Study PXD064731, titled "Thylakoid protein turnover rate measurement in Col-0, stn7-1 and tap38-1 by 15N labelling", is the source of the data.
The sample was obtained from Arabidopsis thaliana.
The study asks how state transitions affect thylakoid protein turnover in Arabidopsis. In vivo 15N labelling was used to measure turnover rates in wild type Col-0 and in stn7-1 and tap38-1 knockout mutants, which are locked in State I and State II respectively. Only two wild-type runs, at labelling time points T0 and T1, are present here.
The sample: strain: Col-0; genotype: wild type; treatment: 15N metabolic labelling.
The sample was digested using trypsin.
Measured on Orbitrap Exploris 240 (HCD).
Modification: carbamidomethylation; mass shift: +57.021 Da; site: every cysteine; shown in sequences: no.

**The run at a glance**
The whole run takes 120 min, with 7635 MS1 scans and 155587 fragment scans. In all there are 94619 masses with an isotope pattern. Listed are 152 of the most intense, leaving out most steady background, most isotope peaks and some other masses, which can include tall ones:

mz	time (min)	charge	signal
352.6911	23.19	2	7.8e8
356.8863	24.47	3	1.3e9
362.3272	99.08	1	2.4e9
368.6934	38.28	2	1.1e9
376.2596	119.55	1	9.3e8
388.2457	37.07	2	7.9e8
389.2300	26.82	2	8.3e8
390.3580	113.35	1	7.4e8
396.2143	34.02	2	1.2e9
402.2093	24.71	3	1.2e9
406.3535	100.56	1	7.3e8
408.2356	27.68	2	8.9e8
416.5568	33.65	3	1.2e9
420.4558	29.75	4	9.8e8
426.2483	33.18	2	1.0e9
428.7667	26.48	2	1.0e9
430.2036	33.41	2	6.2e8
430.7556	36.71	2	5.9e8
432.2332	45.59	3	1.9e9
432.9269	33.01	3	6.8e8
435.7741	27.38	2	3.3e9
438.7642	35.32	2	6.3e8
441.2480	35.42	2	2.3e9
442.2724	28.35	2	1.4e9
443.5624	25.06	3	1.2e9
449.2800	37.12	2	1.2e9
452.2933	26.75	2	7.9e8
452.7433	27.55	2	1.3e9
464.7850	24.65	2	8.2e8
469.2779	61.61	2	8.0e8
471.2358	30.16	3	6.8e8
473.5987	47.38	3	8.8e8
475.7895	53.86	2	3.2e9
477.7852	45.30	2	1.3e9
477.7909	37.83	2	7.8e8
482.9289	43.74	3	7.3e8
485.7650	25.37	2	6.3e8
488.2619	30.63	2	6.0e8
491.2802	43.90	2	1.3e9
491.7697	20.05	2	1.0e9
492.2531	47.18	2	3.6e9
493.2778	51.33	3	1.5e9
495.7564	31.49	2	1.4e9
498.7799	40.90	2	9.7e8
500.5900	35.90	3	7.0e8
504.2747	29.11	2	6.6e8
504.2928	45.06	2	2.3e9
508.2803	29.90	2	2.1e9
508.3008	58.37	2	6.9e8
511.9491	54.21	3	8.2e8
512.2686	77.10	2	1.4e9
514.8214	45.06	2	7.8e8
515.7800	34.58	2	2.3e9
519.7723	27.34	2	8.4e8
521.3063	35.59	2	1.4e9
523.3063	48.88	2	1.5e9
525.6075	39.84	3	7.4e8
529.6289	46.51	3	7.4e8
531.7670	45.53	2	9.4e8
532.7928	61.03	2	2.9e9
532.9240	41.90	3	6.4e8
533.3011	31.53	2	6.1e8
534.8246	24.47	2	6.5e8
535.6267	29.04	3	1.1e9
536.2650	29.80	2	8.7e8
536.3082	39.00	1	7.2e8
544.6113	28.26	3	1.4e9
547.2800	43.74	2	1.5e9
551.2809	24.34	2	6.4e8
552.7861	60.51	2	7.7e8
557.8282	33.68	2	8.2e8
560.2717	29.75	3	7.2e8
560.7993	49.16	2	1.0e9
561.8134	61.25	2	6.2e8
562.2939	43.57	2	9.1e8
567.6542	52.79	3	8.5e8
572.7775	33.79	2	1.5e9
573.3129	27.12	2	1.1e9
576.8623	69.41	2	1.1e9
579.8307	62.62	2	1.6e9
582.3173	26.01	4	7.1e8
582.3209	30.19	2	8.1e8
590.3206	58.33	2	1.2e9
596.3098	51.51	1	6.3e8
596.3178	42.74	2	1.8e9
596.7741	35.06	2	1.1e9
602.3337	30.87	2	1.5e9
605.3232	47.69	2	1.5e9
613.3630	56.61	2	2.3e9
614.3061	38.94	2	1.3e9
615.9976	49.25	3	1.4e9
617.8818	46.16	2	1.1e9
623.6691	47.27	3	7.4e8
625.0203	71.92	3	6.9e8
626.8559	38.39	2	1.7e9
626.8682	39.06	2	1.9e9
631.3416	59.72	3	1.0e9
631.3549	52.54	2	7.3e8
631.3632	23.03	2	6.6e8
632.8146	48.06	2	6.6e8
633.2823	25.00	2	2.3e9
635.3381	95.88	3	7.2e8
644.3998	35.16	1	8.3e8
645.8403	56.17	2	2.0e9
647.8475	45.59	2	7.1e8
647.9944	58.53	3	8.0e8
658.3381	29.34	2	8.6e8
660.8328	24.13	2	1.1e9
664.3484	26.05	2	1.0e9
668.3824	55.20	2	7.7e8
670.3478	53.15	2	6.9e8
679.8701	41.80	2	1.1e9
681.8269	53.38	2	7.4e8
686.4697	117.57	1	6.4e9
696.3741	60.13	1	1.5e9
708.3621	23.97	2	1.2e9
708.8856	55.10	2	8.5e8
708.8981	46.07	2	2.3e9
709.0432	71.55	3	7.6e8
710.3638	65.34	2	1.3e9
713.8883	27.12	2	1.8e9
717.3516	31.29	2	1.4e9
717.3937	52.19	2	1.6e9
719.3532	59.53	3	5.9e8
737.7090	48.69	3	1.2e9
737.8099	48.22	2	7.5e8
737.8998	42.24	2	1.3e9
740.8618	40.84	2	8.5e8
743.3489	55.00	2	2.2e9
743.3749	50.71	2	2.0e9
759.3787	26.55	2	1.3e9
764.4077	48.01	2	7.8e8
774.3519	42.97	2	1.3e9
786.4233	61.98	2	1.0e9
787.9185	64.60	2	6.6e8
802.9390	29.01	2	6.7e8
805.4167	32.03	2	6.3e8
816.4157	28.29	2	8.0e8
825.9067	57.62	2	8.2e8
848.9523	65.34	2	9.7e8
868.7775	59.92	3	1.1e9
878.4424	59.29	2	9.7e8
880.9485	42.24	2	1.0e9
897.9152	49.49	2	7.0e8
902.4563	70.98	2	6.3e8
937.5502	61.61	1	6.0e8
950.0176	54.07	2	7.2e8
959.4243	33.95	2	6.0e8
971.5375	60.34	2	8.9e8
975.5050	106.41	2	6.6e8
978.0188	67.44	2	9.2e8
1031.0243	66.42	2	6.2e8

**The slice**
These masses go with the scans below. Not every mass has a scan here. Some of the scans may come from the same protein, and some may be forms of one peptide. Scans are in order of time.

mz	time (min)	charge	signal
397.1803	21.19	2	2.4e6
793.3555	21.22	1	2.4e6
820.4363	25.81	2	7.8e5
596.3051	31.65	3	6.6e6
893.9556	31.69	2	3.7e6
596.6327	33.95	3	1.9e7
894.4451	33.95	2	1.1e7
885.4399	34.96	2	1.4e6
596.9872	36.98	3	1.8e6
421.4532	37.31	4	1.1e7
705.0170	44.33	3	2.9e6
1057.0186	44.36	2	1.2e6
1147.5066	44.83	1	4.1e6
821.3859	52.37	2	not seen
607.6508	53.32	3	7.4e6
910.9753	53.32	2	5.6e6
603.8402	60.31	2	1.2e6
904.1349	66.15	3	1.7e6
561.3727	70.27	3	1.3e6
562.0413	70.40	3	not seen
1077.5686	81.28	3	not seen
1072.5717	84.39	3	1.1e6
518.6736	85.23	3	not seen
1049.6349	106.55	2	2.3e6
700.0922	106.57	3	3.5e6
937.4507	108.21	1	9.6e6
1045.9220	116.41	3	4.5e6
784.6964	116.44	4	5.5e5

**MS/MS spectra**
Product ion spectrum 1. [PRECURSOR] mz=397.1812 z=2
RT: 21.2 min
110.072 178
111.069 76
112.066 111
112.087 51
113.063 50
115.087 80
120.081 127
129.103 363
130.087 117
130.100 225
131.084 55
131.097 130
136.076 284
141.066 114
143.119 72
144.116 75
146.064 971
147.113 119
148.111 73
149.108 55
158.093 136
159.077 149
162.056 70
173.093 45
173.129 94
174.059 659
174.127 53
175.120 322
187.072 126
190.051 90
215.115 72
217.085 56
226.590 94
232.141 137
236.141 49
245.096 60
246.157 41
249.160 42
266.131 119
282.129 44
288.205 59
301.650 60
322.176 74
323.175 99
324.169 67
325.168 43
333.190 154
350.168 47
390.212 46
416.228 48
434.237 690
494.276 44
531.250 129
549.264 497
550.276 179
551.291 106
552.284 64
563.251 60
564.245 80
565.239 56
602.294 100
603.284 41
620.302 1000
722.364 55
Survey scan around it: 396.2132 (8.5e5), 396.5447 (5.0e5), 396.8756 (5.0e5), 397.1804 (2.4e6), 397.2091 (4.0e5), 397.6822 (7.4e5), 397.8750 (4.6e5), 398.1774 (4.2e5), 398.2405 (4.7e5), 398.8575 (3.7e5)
Candidate peptides: {"[+42.0106]-MADTTGR": "99%"}
Annotation: 620.302 = y6, 146.064 = a1, 434.237 = y4, 174.059 = b1, 549.264 = y5, 175.120 = y1, 333.190 = y3, 159.077 = int. TG, 232.141 = y2, 158.093 = y1-NH3, 531.250 = y5-H2O, 187.072 = int. AD, 266.131 = y5-H2O^2+, 141.066 = int. TG-H2O, 602.294 = y6-H2O, 215.115 = y2-NH3, 245.096 = b2, 301.650 = y6-H2O^2+, 217.085 = int. DT, 112.087 = imm. R-NH3, 416.228 = y4-H2O

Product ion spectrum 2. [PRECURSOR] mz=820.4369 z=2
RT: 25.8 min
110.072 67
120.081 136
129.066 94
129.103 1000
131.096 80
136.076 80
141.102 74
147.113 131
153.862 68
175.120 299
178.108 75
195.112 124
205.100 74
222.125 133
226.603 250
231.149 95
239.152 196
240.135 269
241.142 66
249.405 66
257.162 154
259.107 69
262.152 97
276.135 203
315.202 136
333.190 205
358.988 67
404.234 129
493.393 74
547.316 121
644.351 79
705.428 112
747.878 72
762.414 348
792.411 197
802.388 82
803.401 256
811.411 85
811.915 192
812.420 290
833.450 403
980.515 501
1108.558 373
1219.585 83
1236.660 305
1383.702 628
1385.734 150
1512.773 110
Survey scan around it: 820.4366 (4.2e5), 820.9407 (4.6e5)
Candidate peptides: {"KQFQQFASQTIASR": "99%"}
Annotation: 1383.702 = y12, 980.515 = y9, 833.450 = y8, 1108.558 = y10, 762.414 = y7, 175.120 = y1, 812.420 = precursor-NH3^2+ iso1, 240.135 = b2-NH3, 333.190 = y3, 276.135 = int. QF, 239.152 = b2-H2O, 811.915 = precursor-NH3^2+, 257.162 = b2, 120.081 = imm. F, 404.234 = b3, 547.316 = y5, 262.152 = y2, 747.878 = y13-NH3^2+

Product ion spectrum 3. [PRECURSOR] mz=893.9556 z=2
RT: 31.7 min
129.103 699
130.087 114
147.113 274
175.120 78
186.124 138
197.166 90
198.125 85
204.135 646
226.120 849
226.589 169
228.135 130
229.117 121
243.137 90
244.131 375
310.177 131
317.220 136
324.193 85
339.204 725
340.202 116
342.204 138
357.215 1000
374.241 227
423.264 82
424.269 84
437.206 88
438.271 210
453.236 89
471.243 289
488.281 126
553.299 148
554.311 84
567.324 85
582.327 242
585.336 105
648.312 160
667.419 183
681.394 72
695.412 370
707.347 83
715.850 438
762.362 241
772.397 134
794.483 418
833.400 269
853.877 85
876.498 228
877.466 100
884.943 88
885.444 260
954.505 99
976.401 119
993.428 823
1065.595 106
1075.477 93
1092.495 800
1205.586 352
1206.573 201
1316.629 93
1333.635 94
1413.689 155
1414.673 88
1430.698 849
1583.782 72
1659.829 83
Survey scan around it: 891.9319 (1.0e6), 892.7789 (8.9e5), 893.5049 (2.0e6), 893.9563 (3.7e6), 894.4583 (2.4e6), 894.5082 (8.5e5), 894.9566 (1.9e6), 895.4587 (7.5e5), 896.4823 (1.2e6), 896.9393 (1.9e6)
Candidate peptides: {"KDLPQIVCANCNGLGK": "99%"}
Annotation: 357.215 = b3, 226.120 = b2-H2O, 1430.698 = y13, 993.428 = y9, 1092.495 = y10, 339.204 = b3-H2O, 129.103 = y1-H2O, 204.135 = y2, 715.850 = y13^2+, 794.483 = b7, 244.131 = b2, 695.412 = b6, 1205.586 = y11, 147.113 = y1, 833.400 = y8, 885.444 = precursor-NH3^2+, 582.327 = b5, 762.362 = y7, 374.241 = y4, 438.271 = int. PQIV, 667.419 = a6, 648.312 = y6, 186.124 = y2-H2O, 317.220 = y3, 772.397 = y14^2+, 228.135 = int. GLG, 488.281 = y5, 229.117 = int. DL, 976.401 = y9-NH3, 130.087 = y1-NH3, 954.505 = b8, 1333.635 = y12, 1075.477 = y10-NH3, 1316.629 = y12-NH3, 884.943 = precursor-H2O^2+, 707.347 = b12^2+, 1583.782 = b14

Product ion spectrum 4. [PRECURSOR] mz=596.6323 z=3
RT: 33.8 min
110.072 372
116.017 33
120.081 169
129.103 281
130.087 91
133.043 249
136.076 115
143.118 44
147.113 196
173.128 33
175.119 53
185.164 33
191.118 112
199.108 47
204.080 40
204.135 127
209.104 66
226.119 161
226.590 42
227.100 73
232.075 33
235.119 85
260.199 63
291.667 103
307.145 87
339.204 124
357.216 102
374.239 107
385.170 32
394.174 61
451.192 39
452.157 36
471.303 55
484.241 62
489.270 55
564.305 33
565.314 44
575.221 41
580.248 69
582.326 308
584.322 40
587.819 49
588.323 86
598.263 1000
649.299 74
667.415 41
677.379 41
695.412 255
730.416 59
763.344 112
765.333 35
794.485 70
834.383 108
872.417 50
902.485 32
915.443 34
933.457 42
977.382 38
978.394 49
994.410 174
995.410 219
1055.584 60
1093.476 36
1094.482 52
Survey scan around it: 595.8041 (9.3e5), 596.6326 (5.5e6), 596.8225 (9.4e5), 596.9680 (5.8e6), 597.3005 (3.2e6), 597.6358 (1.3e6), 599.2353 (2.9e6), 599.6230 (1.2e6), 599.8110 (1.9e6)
Compared with scan 3, the neutral mass is about 0.98 Da heavier. Shared peaks include that scan's b3, b5, b6, b7, y1, y2 and y4. Moved by the same mass: scan 3's y5 to 489.270, y6 to 649.299, y7 to 763.344, y8 to 834.383, y9 to 994.410.
Candidate peptides: {"KDLPQIVCANCN[+0.9840]GLGK": "99%"}
Annotation: 582.326 = b5, 129.103 = y1-H2O, 695.412 = b6, 133.043 = imm. C(cam), 147.113 = y1, 994.410 = y9, 226.119 = b2-H2O, 204.135 = y2, 339.204 = b3-H2O, 763.344 = y7, 834.383 = y8, 374.239 = y4, 291.667 = b5^2+, 357.216 = b3, 130.087 = y1-NH3, 649.299 = y6, 227.100 = b2-NH3, 794.485 = b7, 489.270 = y5, 667.415 = a6, 977.382 = y9-NH3, 1093.476 = y10

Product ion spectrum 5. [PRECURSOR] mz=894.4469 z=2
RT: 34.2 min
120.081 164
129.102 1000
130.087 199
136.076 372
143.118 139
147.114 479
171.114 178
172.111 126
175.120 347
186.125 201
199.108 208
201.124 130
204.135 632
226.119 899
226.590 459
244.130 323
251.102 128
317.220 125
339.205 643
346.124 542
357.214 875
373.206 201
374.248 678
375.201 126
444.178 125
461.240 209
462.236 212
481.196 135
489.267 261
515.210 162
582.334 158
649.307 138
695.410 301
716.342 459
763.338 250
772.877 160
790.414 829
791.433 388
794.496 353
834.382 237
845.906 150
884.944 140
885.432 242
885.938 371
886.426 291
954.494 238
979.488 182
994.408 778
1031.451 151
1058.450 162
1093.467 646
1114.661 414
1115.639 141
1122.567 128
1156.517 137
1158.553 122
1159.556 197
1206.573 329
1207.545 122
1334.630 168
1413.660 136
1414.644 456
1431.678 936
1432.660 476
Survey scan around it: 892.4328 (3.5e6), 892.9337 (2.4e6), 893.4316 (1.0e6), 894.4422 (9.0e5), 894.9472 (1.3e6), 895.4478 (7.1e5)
Same neutral mass as scan 4, in a different charge state and at about the same time. Recurring here: that scan's y1, y2, y5, y6, y7, y8, y9 and y10.
Candidate peptides: {"KDLPQIVCANCN[+0.9840]GLGK": "99%"}
Annotation: 129.102 = y1-H2O, 1431.678 = y13, 226.119 = b2-H2O, 357.214 = b3, 994.408 = y9, 1093.467 = y10, 339.205 = b3-H2O, 204.135 = y2, 147.114 = y1, 716.342 = y13^2+, 1414.644 = b12, 885.938 = precursor-NH3^2+, 1206.573 = y11, 244.130 = b2, 695.410 = b6, 489.267 = y5, 763.338 = y7, 885.432 = precursor-H2O^2+, 954.494 = b8, 834.382 = y8, 186.125 = y2-H2O, 130.087 = y1-NH3, 171.114 = int. GL, 1334.630 = y12, 772.877 = y14^2+, 582.334 = b5, 143.118 = int. GL-CO, 649.307 = y6, 1122.567 = b10-NH3, 317.220 = y3

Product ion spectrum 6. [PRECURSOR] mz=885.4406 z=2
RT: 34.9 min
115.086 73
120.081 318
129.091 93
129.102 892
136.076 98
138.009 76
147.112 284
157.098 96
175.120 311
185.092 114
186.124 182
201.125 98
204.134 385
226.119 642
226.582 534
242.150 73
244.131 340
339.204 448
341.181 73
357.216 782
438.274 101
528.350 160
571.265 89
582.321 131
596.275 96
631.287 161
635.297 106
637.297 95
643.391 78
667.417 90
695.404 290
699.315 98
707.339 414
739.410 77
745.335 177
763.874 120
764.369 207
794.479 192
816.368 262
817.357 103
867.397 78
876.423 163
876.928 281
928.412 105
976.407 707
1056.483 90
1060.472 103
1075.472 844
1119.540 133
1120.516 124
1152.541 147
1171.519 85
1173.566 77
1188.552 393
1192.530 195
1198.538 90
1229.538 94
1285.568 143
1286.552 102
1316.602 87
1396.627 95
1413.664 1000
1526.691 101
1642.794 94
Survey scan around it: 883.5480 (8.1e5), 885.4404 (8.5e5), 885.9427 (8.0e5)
Compared with scan 3, this peptide measures about 17.03 Da lighter. Shared peaks include that scan's b2, b3, b5, b6, b7, y1 and y2. Shifted by that mass: scan 3's y6 to 631.287, y7 to 745.335, y8 to 816.368, y9 to 976.407, y10 to 1075.472.
Candidate peptides: {"KDLPQIVCANCN[-17.0265]GLGK": "65%", "KDLPQIVCAN[-17.0265]CNGLGK": "10%"}
Annotation (top candidate): 1413.664 = y13, 129.102 = y1-H2O, 1075.472 = y10, 357.216 = b3, 976.407 = y9, 226.119 = b2-H2O, 339.204 = b3-H2O, 707.339 = y13^2+, 1188.552 = y11, 204.134 = y2, 244.131 = b2, 695.404 = b6, 147.112 = y1, 876.928 = precursor-NH3^2+, 816.368 = y8, 794.479 = b7, 186.124 = y2-H2O, 745.335 = y7, 876.423 = precursor-H2O^2+, 631.287 = y6, 582.321 = b5, 763.874 = y14^2+, 438.274 = int. PQIV, 1396.627 = b12, 667.417 = a6, 1316.602 = y12, 1171.519 = y11-NH3, 242.150 = int. QI

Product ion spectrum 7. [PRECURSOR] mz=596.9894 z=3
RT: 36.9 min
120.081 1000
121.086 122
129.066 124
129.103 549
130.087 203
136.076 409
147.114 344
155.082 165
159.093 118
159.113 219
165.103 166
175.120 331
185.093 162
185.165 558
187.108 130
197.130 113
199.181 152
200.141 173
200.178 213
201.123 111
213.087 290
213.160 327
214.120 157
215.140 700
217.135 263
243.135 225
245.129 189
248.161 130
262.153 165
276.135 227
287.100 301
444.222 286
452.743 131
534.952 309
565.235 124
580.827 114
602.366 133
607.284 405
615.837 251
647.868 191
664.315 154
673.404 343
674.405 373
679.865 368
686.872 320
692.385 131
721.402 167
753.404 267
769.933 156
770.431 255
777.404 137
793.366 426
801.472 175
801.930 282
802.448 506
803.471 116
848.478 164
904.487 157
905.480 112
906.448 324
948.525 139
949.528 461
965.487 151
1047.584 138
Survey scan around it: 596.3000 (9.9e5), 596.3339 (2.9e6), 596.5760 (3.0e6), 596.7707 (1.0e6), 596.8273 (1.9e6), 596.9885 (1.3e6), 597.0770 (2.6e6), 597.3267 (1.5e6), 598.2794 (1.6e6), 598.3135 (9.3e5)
Candidate peptides: {"VSPFQAEGLRPVM[+15.9949]VSR": "90%"}
Annotation: 120.081 = imm. F, 679.865 = y12^2+, 175.120 = y1, 534.952 = y14^3+, 801.930 = y14^2+, 753.404 = y13^2+, 770.431 = y14-CH4SO^2+ iso1, 615.837 = y11^2+, 159.113 = a2, 647.868 = y12-CH4SO^2+, 245.129 = y2-NH3, 721.402 = y13-CH4SO^2+, 262.153 = y2, 769.933 = y14-CH4SO^2+, 187.108 = b2, 121.086 = imm. F iso1

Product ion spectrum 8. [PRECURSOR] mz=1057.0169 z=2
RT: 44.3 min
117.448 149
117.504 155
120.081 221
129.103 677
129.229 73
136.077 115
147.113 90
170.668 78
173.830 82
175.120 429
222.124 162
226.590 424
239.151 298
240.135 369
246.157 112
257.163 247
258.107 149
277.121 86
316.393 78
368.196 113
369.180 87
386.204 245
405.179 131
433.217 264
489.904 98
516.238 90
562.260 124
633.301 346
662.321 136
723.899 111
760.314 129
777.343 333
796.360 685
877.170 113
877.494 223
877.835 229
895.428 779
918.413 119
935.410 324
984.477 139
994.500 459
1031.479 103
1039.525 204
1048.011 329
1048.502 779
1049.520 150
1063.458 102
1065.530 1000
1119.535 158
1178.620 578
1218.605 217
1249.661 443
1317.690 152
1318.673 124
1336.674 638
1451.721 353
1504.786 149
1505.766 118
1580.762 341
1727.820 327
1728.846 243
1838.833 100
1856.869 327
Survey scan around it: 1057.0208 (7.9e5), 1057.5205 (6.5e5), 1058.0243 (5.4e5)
Candidate peptides: {"KQEFEDSAIAVVYAENSGR": "99%"}
Annotation: 1065.530 = y10, 1048.502 = b9, 895.428 = y8, 796.360 = y7, 1336.674 = y13, 1178.620 = y11, 994.500 = y9, 1249.661 = y12, 175.120 = y1, 240.135 = b2-NH3, 1451.721 = y14, 633.301 = y6, 1580.762 = y15, 777.343 = b6, 1048.011 = precursor-H2O^2+, 1727.820 = y16, 1856.869 = y17, 935.410 = b8, 239.151 = b2-H2O, 433.217 = y4, 257.163 = b2, 386.204 = b3, 120.081 = imm. F, 1218.605 = b11, 1119.535 = b10, 1317.690 = b12, 258.107 = int. QE, 662.321 = b5, 405.179 = int. QEF, 760.314 = b6-NH3, 562.260 = y5, 1318.673 = y13-H2O, 136.077 = imm. Y, 368.196 = b3-H2O, 1031.479 = b9-NH3, 369.180 = b3-NH3, 277.121 = int. EF

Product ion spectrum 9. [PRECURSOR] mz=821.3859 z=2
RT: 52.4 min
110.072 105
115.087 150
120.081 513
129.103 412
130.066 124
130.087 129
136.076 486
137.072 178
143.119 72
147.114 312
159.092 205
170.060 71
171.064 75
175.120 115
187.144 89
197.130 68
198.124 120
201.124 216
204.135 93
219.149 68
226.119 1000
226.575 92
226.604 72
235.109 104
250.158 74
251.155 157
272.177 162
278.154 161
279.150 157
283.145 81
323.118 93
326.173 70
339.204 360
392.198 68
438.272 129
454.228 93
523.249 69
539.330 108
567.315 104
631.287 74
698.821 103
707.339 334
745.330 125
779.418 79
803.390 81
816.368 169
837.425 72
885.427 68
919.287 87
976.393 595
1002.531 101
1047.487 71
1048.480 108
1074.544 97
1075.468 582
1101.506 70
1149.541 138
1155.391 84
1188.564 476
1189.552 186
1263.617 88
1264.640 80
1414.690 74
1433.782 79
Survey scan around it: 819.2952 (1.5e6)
Candidate peptides: {"DLPQIVCANCN[-17.0265]GLGK": "60%", "DLPQIVCAN[-17.0265]CNGLGK": "15%"}
Annotation (top candidate): 976.393 = y9, 1075.468 = y10, 1188.564 = y11, 129.103 = y1-H2O, 339.204 = int. LPQ, 707.339 = y13^2+, 147.114 = y1, 201.124 = a2, 816.368 = y8, 438.272 = int. PQIV, 130.087 = y1-NH3, 745.330 = y7, 567.315 = b5, 698.821 = y13-NH3^2+, 454.228 = b4, 204.135 = y2, 631.287 = y6, 326.173 = b3

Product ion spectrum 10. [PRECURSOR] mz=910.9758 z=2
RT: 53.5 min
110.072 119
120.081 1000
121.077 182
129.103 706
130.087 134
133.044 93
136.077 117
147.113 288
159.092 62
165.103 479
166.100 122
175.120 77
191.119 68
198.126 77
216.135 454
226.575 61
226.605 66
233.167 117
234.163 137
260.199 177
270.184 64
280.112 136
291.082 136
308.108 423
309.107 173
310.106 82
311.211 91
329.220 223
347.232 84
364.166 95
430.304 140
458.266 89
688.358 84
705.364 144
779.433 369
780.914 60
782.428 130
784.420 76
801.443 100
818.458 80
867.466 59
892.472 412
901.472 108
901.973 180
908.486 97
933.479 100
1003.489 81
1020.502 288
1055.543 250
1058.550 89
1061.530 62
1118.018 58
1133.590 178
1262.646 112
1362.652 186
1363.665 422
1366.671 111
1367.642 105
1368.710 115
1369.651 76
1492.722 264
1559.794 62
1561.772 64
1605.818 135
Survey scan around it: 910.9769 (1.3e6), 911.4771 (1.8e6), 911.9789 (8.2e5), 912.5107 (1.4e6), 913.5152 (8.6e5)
Candidate peptides: {"SKIETELSDICDGILK": "99%"}
Annotation: 129.103 = y1-H2O, 216.135 = b2, 1363.665 = y12, 147.113 = y1, 1020.502 = y9, 1492.722 = y13, 329.220 = b3, 901.973 = precursor-H2O^2+, 1133.590 = y10, 260.199 = y2, 705.364 = y6, 430.304 = y4, 1605.818 = y14, 130.087 = y1-NH3, 1262.646 = y11, 933.479 = y8, 801.443 = b7, 133.044 = imm. C(cam), 311.211 = b3-H2O, 458.266 = b4, 688.358 = b6, 1003.489 = b9, 818.458 = y7, 198.126 = b2-H2O, 784.420 = b7-NH3, 1561.772 = b14, 867.466 = y15^2+

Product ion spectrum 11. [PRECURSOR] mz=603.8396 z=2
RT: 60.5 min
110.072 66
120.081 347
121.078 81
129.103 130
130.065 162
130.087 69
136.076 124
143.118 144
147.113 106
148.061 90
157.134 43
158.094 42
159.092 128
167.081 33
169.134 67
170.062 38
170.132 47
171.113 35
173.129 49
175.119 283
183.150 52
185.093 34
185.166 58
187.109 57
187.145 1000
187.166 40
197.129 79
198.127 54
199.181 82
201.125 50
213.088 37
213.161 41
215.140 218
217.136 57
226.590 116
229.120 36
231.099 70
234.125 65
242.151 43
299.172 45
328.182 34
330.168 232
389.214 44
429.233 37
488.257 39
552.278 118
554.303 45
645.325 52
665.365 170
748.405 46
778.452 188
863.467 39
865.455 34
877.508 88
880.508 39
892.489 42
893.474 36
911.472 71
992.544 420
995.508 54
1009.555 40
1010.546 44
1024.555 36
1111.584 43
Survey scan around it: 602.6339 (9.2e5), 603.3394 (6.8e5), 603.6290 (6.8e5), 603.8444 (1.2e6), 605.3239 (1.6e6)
Candidate peptides: {"TIDVLLYVDR": "99%"}
Annotation: 187.145 = a2, 992.544 = y8, 175.119 = y1, 330.168 = b3, 215.140 = b2, 778.452 = y6, 665.365 = y5, 136.076 = imm. Y, 552.278 = y4, 877.508 = y7, 197.129 = b2-H2O, 185.166 = int. VL-CO, 201.125 = int. ID-CO, 389.214 = y3, 158.094 = y1-NH3, 213.161 = int. VL, 488.257 = y8-NH3^2+, 429.233 = b4, 229.120 = int. ID

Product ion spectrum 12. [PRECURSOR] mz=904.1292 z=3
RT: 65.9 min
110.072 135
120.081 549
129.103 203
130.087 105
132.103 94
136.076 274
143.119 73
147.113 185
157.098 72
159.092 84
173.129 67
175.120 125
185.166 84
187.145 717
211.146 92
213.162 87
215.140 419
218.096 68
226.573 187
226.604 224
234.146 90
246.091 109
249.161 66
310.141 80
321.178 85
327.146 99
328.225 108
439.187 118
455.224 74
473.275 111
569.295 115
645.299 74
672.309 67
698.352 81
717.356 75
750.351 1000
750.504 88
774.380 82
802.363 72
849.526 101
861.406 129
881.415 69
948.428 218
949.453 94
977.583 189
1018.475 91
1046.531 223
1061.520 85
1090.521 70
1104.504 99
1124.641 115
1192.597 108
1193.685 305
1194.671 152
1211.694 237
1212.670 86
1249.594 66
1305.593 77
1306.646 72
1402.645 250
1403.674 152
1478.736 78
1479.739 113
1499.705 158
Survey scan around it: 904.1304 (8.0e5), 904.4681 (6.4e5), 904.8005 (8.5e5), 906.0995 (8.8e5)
Candidate peptides: {"TLLVLTHAQFSPPDELSYETFSSK": "99%"}
Annotation: 750.351 = y13^2+, 187.145 = a2, 120.081 = imm. F, 215.140 = b2, 1193.685 = b11-H2O, 136.076 = imm. Y, 1402.645 = y12, 1211.694 = b11, 948.428 = y8, 129.103 = y1-H2O, 977.583 = b9, 147.113 = y1, 1499.705 = y13, 110.072 = imm. H, 861.406 = y7, 439.187 = int. PPDE, 1124.641 = b10, 569.295 = y5, 328.225 = b3, 130.087 = y1-NH3, 849.526 = b8, 234.146 = y2, 213.162 = int. LV, 321.178 = y3, 1061.520 = y9, 185.166 = int. LV-CO, 310.141 = int. PPD, 1305.593 = y11

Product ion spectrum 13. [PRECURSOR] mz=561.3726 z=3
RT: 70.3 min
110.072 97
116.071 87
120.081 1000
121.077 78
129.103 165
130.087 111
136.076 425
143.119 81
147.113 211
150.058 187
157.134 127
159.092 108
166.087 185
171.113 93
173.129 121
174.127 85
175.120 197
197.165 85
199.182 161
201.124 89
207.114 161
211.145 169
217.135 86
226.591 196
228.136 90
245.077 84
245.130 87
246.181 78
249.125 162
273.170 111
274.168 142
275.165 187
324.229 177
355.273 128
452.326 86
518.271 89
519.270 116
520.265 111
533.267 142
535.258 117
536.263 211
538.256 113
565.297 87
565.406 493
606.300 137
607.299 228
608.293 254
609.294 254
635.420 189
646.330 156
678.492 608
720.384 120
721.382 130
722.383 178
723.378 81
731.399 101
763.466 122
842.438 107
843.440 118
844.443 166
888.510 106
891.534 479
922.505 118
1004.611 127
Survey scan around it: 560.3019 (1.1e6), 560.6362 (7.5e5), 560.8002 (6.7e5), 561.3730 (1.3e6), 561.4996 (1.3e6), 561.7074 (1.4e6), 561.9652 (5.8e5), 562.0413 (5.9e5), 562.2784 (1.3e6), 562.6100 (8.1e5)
Candidate peptides: {"KLIPLIIGAQYLIVK": "99%"}
Annotation: 678.492 = b6, 565.406 = b5, 891.534 = y8, 136.076 = imm. Y, 147.113 = y1, 635.420 = y5, 324.229 = int. LIP, 129.103 = y1-H2O, 355.273 = b3, 1004.611 = y9, 763.466 = y6, 130.087 = y1-NH3, 452.326 = b4, 246.181 = y2

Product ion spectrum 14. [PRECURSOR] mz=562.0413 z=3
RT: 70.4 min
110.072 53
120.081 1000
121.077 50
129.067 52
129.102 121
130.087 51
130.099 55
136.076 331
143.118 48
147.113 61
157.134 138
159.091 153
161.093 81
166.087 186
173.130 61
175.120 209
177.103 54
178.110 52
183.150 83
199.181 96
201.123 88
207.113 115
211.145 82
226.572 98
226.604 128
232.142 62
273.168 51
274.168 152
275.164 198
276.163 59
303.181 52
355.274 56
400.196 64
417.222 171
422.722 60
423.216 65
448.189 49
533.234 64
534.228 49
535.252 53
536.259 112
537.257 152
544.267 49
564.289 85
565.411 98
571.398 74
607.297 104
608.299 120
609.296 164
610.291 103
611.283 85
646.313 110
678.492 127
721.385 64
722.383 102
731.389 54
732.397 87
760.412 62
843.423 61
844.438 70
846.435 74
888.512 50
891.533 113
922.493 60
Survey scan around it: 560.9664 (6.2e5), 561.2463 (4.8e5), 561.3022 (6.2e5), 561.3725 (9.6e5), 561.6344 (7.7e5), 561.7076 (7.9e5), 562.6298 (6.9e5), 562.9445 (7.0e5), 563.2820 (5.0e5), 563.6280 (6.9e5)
Candidate peptides: {"KLIPLIIGAQYLIVK with an M+2 precursor": "70%"}
Annotation: 136.076 = imm. Y, 678.492 = b6, 129.102 = y1-H2O, 891.533 = y8, 565.411 = b5, 147.113 = y1, 355.274 = b3, 130.087 = y1-NH3

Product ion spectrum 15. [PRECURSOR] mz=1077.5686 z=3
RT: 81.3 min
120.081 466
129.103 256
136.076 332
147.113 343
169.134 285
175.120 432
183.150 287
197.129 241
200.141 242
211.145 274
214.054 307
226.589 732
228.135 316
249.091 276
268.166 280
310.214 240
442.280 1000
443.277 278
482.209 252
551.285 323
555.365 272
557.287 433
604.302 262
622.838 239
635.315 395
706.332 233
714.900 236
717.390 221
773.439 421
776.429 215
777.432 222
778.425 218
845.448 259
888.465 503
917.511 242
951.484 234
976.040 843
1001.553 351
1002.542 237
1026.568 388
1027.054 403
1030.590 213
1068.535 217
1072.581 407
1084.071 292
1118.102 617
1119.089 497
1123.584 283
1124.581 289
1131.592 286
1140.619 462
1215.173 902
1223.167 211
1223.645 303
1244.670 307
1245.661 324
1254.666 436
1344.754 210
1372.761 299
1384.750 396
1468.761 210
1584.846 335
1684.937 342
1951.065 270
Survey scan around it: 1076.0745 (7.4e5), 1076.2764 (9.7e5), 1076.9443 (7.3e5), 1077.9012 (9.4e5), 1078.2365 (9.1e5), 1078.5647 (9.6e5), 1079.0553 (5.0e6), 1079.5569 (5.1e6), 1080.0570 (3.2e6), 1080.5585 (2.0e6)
Candidate peptides: {"TM[+15.9949]GGFTINIIDTPGLVEAGYVNHQALELIK": "90%"}
Annotation: 976.040 = y18^2+, 120.081 = imm. F, 1140.619 = y21^2+, 1384.750 = y12, 1026.568 = y19^2+, 147.113 = y1, 1584.846 = y14, 136.076 = imm. Y, 1245.661 = y23-NH3^2+, 1084.071 = y20^2+, 268.166 = int. PGL, 249.091 = b2, 1951.065 = y18, 129.103 = y1-H2O, 706.332 = b7-H2O

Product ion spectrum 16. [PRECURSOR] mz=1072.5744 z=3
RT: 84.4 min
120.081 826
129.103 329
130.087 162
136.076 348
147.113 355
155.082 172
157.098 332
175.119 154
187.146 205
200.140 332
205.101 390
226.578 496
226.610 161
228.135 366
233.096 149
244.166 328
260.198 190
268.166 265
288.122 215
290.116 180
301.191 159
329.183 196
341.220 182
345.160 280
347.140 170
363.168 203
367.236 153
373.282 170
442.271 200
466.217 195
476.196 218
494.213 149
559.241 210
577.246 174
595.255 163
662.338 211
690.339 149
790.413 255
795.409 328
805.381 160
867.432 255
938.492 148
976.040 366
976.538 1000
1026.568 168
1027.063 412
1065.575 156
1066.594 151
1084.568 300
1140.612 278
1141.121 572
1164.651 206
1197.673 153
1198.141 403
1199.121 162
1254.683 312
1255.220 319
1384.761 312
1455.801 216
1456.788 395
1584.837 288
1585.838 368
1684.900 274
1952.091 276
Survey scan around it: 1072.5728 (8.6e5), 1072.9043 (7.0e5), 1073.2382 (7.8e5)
Candidate peptides: {"TMGGFTINIIDTPGLVEAGYVN[+0.9840]HQALELIK": "55%", "TMGGFTINIIDTPGLVEAGYVNHQ[+0.9840]ALELIK": "35%"}
Annotation (top candidate): 976.538 = y18^2+, 120.081 = imm. F, 1141.121 = y21^2+, 1027.063 = y19^2+, 1456.788 = y13, 205.101 = a2, 1585.838 = y14, 228.135 = int. IN, 147.113 = y1, 136.076 = imm. Y, 200.140 = int. IN-CO, 129.103 = y1-H2O, 1254.683 = y23^2+, 1084.568 = y20^2+, 1952.091 = y18, 1684.900 = y15, 268.166 = int. PGL, 476.196 = b5-H2O, 187.146 = y3^2+, 363.168 = int. GGFT, 442.271 = int. TINI, 329.183 = int. TIN, 466.217 = a5, 260.198 = y2, 341.220 = int. INI, 290.116 = b3, 577.246 = b6-H2O, 155.082 = int. PG, 347.140 = b4, 373.282 = y3, 595.255 = b6, 130.087 = y1-NH3, 1197.673 = y22^2+, 367.236 = int. PGLV, 1066.594 = y9, 690.339 = b7-H2O, 494.213 = b5, 233.096 = b2

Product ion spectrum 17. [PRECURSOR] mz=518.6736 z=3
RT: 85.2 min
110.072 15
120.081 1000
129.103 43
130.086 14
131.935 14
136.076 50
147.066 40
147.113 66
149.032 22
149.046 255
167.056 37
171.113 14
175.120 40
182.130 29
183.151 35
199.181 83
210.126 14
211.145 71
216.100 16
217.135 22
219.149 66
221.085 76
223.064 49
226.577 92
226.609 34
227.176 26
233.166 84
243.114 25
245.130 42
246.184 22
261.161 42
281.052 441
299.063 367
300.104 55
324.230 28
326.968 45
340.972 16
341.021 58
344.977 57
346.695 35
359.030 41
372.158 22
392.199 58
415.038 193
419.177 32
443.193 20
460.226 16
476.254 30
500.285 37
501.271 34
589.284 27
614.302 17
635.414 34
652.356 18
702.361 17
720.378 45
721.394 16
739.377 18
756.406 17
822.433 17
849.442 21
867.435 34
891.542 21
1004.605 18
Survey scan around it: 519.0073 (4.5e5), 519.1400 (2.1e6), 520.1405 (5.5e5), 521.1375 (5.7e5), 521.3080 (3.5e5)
Compared with scan 13, this peptide measures about 128.10 Da lighter. The peaks in common include scan 13's y1, y2, y5, y8 and y9. Shifted by that mass: scan 13's b3 to 227.176 (b2 here), b4 to 324.230 (b3 here).
Candidate peptides: {"LIPLIIGAQYLIVK": "90%"}
Annotation: 199.181 = a2, 147.113 = y1, 136.076 = imm. Y, 129.103 = y1-H2O, 635.414 = y5, 324.230 = b3, 227.176 = b2, 246.184 = y2, 891.542 = y8, 1004.605 = y9, 130.086 = y1-NH3

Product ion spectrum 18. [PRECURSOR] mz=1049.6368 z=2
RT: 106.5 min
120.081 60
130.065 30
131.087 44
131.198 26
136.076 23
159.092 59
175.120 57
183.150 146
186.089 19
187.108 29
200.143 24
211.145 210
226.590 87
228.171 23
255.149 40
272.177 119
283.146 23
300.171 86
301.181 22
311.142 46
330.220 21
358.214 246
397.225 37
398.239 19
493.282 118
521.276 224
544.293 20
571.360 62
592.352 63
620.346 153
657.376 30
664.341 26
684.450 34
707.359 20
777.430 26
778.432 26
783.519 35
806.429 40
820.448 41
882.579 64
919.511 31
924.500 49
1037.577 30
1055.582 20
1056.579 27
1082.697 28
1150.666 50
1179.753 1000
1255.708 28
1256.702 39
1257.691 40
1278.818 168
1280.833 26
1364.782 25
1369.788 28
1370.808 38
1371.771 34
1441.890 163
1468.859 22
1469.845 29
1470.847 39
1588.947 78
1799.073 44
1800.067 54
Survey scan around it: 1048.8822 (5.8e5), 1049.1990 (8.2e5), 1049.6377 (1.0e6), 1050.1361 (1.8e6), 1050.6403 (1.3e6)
Candidate peptides: {"WLPLFYVPSLVVLPLSVR": "99%"}
Annotation: 1179.753 = y11, 358.214 = int. PLF, 521.276 = int. PLFY, 211.145 = int. LP, 1278.818 = y12, 1441.890 = y13, 620.346 = int. PLFYV, 183.150 = int. LP-CO, 272.177 = a2, 300.171 = b2, 1588.947 = y14, 882.579 = y8, 571.360 = y5, 120.081 = imm. F, 159.092 = imm. W, 175.120 = y1, 1800.067 = y16 iso1, 311.142 = int. FY, 1799.073 = y16, 820.448 = b6, 397.225 = b3, 783.519 = y7, 684.450 = y6, 919.511 = b7, 657.376 = b5, 187.108 = int. SV, 1082.697 = y10, 136.076 = imm. Y, 283.146 = int. FY-CO

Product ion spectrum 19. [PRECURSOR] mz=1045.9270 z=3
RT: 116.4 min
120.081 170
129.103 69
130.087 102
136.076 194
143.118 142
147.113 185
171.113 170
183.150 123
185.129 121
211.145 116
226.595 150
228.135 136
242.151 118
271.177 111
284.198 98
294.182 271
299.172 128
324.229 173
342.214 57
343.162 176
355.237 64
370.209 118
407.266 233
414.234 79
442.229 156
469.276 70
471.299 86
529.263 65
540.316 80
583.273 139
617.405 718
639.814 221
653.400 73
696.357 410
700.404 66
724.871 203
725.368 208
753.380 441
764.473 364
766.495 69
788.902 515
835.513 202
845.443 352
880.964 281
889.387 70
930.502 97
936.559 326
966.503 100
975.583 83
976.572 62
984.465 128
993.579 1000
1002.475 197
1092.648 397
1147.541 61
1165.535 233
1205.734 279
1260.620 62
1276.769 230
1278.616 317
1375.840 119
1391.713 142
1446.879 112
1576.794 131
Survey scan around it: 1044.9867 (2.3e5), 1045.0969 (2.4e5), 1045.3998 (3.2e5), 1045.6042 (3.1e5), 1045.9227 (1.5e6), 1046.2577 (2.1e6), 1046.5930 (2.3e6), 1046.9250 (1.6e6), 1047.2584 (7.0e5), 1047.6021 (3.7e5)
Candidate peptides: {"AVGDVSSDGTIYLIGGAIAVALVGTAFPILFK": "99%"}
Annotation: 993.579 = y9, 617.405 = y5, 1092.648 = y10, 764.473 = y6, 936.559 = y8, 1278.616 = b13, 1205.734 = y11, 294.182 = y2, 1165.535 = b12, 407.266 = y3, 1276.769 = y12, 835.513 = y7, 1002.475 = b11, 136.076 = imm. Y, 147.113 = y1, 343.162 = b4, 324.229 = int. PIL, 171.113 = b2, 120.081 = imm. F, 442.229 = b5, 1391.713 = b14, 143.118 = a2, 228.135 = b3, 1576.794 = b17, 299.172 = int. IGGA, 984.465 = b11-H2O, 183.150 = int. PI-CO, 185.129 = int. AI, 1375.840 = y13, 242.151 = int. GAI, 211.145 = int. PI, 1446.879 = y14, 130.087 = y1-NH3, 284.198 = int. LIG, 471.299 = int. FPIL, 414.234 = a5, 889.387 = b10, 129.103 = y1-H2O, 529.263 = b6, 355.237 = int. AIAV, 1260.620 = b13-H2O

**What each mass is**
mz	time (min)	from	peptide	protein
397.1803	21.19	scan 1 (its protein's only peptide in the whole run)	[+42.0106]-MADTTGR	psbJ (rests on one peptide)
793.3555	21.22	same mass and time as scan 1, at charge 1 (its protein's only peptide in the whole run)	[+42.0106]-MADTTGR	psbJ (rests on one peptide)
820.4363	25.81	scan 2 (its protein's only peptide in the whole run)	KQFQQFASQTIASR	ECH (rests on one peptide)
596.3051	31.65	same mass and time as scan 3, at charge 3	KDLPQIVCANCNGLGK	Transmembrane protein (A0A654FXJ4)
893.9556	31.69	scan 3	KDLPQIVCANCNGLGK	Transmembrane protein (A0A654FXJ4)
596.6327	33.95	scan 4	KDLPQIVCANCN[+0.9840]GLGK	Transmembrane protein (A0A654FXJ4)
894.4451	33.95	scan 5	KDLPQIVCANCN[+0.9840]GLGK	Transmembrane protein (A0A654FXJ4)
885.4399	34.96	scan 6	KDLPQIVCANCN[-17.0265]GLGK (uncertain)	Transmembrane protein (A0A654FXJ4), if the peptide is right
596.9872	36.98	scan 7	VSPFQAEGLRPVM[+15.9949]VSR	TOC33
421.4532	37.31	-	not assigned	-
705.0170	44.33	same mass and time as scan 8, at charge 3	KQEFEDSAIAVVYAENSGR	TOC33
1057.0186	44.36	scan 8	KQEFEDSAIAVVYAENSGR	TOC33
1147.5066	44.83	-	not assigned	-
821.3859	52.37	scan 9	DLPQIVCANCN[-17.0265]GLGK (uncertain)	Transmembrane protein (A0A654FXJ4), if the peptide is right
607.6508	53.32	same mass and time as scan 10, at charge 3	SKIETELSDICDGILK	GRF1
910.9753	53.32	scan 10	SKIETELSDICDGILK	GRF1
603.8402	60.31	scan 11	TIDVLLYVDR	TOC33 (or a close relative)
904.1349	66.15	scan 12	TLLVLTHAQFSPPDELSYETFSSK	TOC33
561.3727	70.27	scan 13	KLIPLIIGAQYLIVK	TOC33
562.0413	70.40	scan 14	KLIPLIIGAQYLIVK with an M+2 precursor (uncertain)	TOC33, if the peptide is right
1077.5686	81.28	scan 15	TM[+15.9949]GGFTINIIDTPGLVEAGYVNHQALELIK	TOC33
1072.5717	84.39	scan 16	TMGGFTINIIDTPGLVEAGYVN[+0.9840]HQALELIK (site uncertain)	TOC33
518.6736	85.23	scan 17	LIPLIIGAQYLIVK	TOC33
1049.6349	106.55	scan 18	WLPLFYVPSLVVLPLSVR	PLGG1
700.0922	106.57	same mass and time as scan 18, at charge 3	WLPLFYVPSLVVLPLSVR	PLGG1
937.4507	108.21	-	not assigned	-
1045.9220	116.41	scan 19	AVGDVSSDGTIYLIGGAIAVALVGTAFPILFK	Transmembrane protein (A0A654FXJ4)
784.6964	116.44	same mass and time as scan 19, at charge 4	AVGDVSSDGTIYLIGGAIAVALVGTAFPILFK	Transmembrane protein (A0A654FXJ4)

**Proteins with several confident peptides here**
- Scans 3, 4, 5 and 19: 2 peptides of Transmembrane protein (AN1_LOCUS21006, A0A654FXJ4). These scans cover residues 48-79 and 107-122 of its 129 residues. Scans 6 and 9 may belong here too.
- Scans 7, 8, 11, 12, 13, 15, 16 and 17: 7 peptides of Translocase of chloroplast 33, chloroplastic (TOC33, O23680). These scans cover residues 64-109, 116-125, 154-177, 194-212 and 266-280 of its 297 residues. 1 of the peptides could also come from a close relative. Scan 14 may belong here too.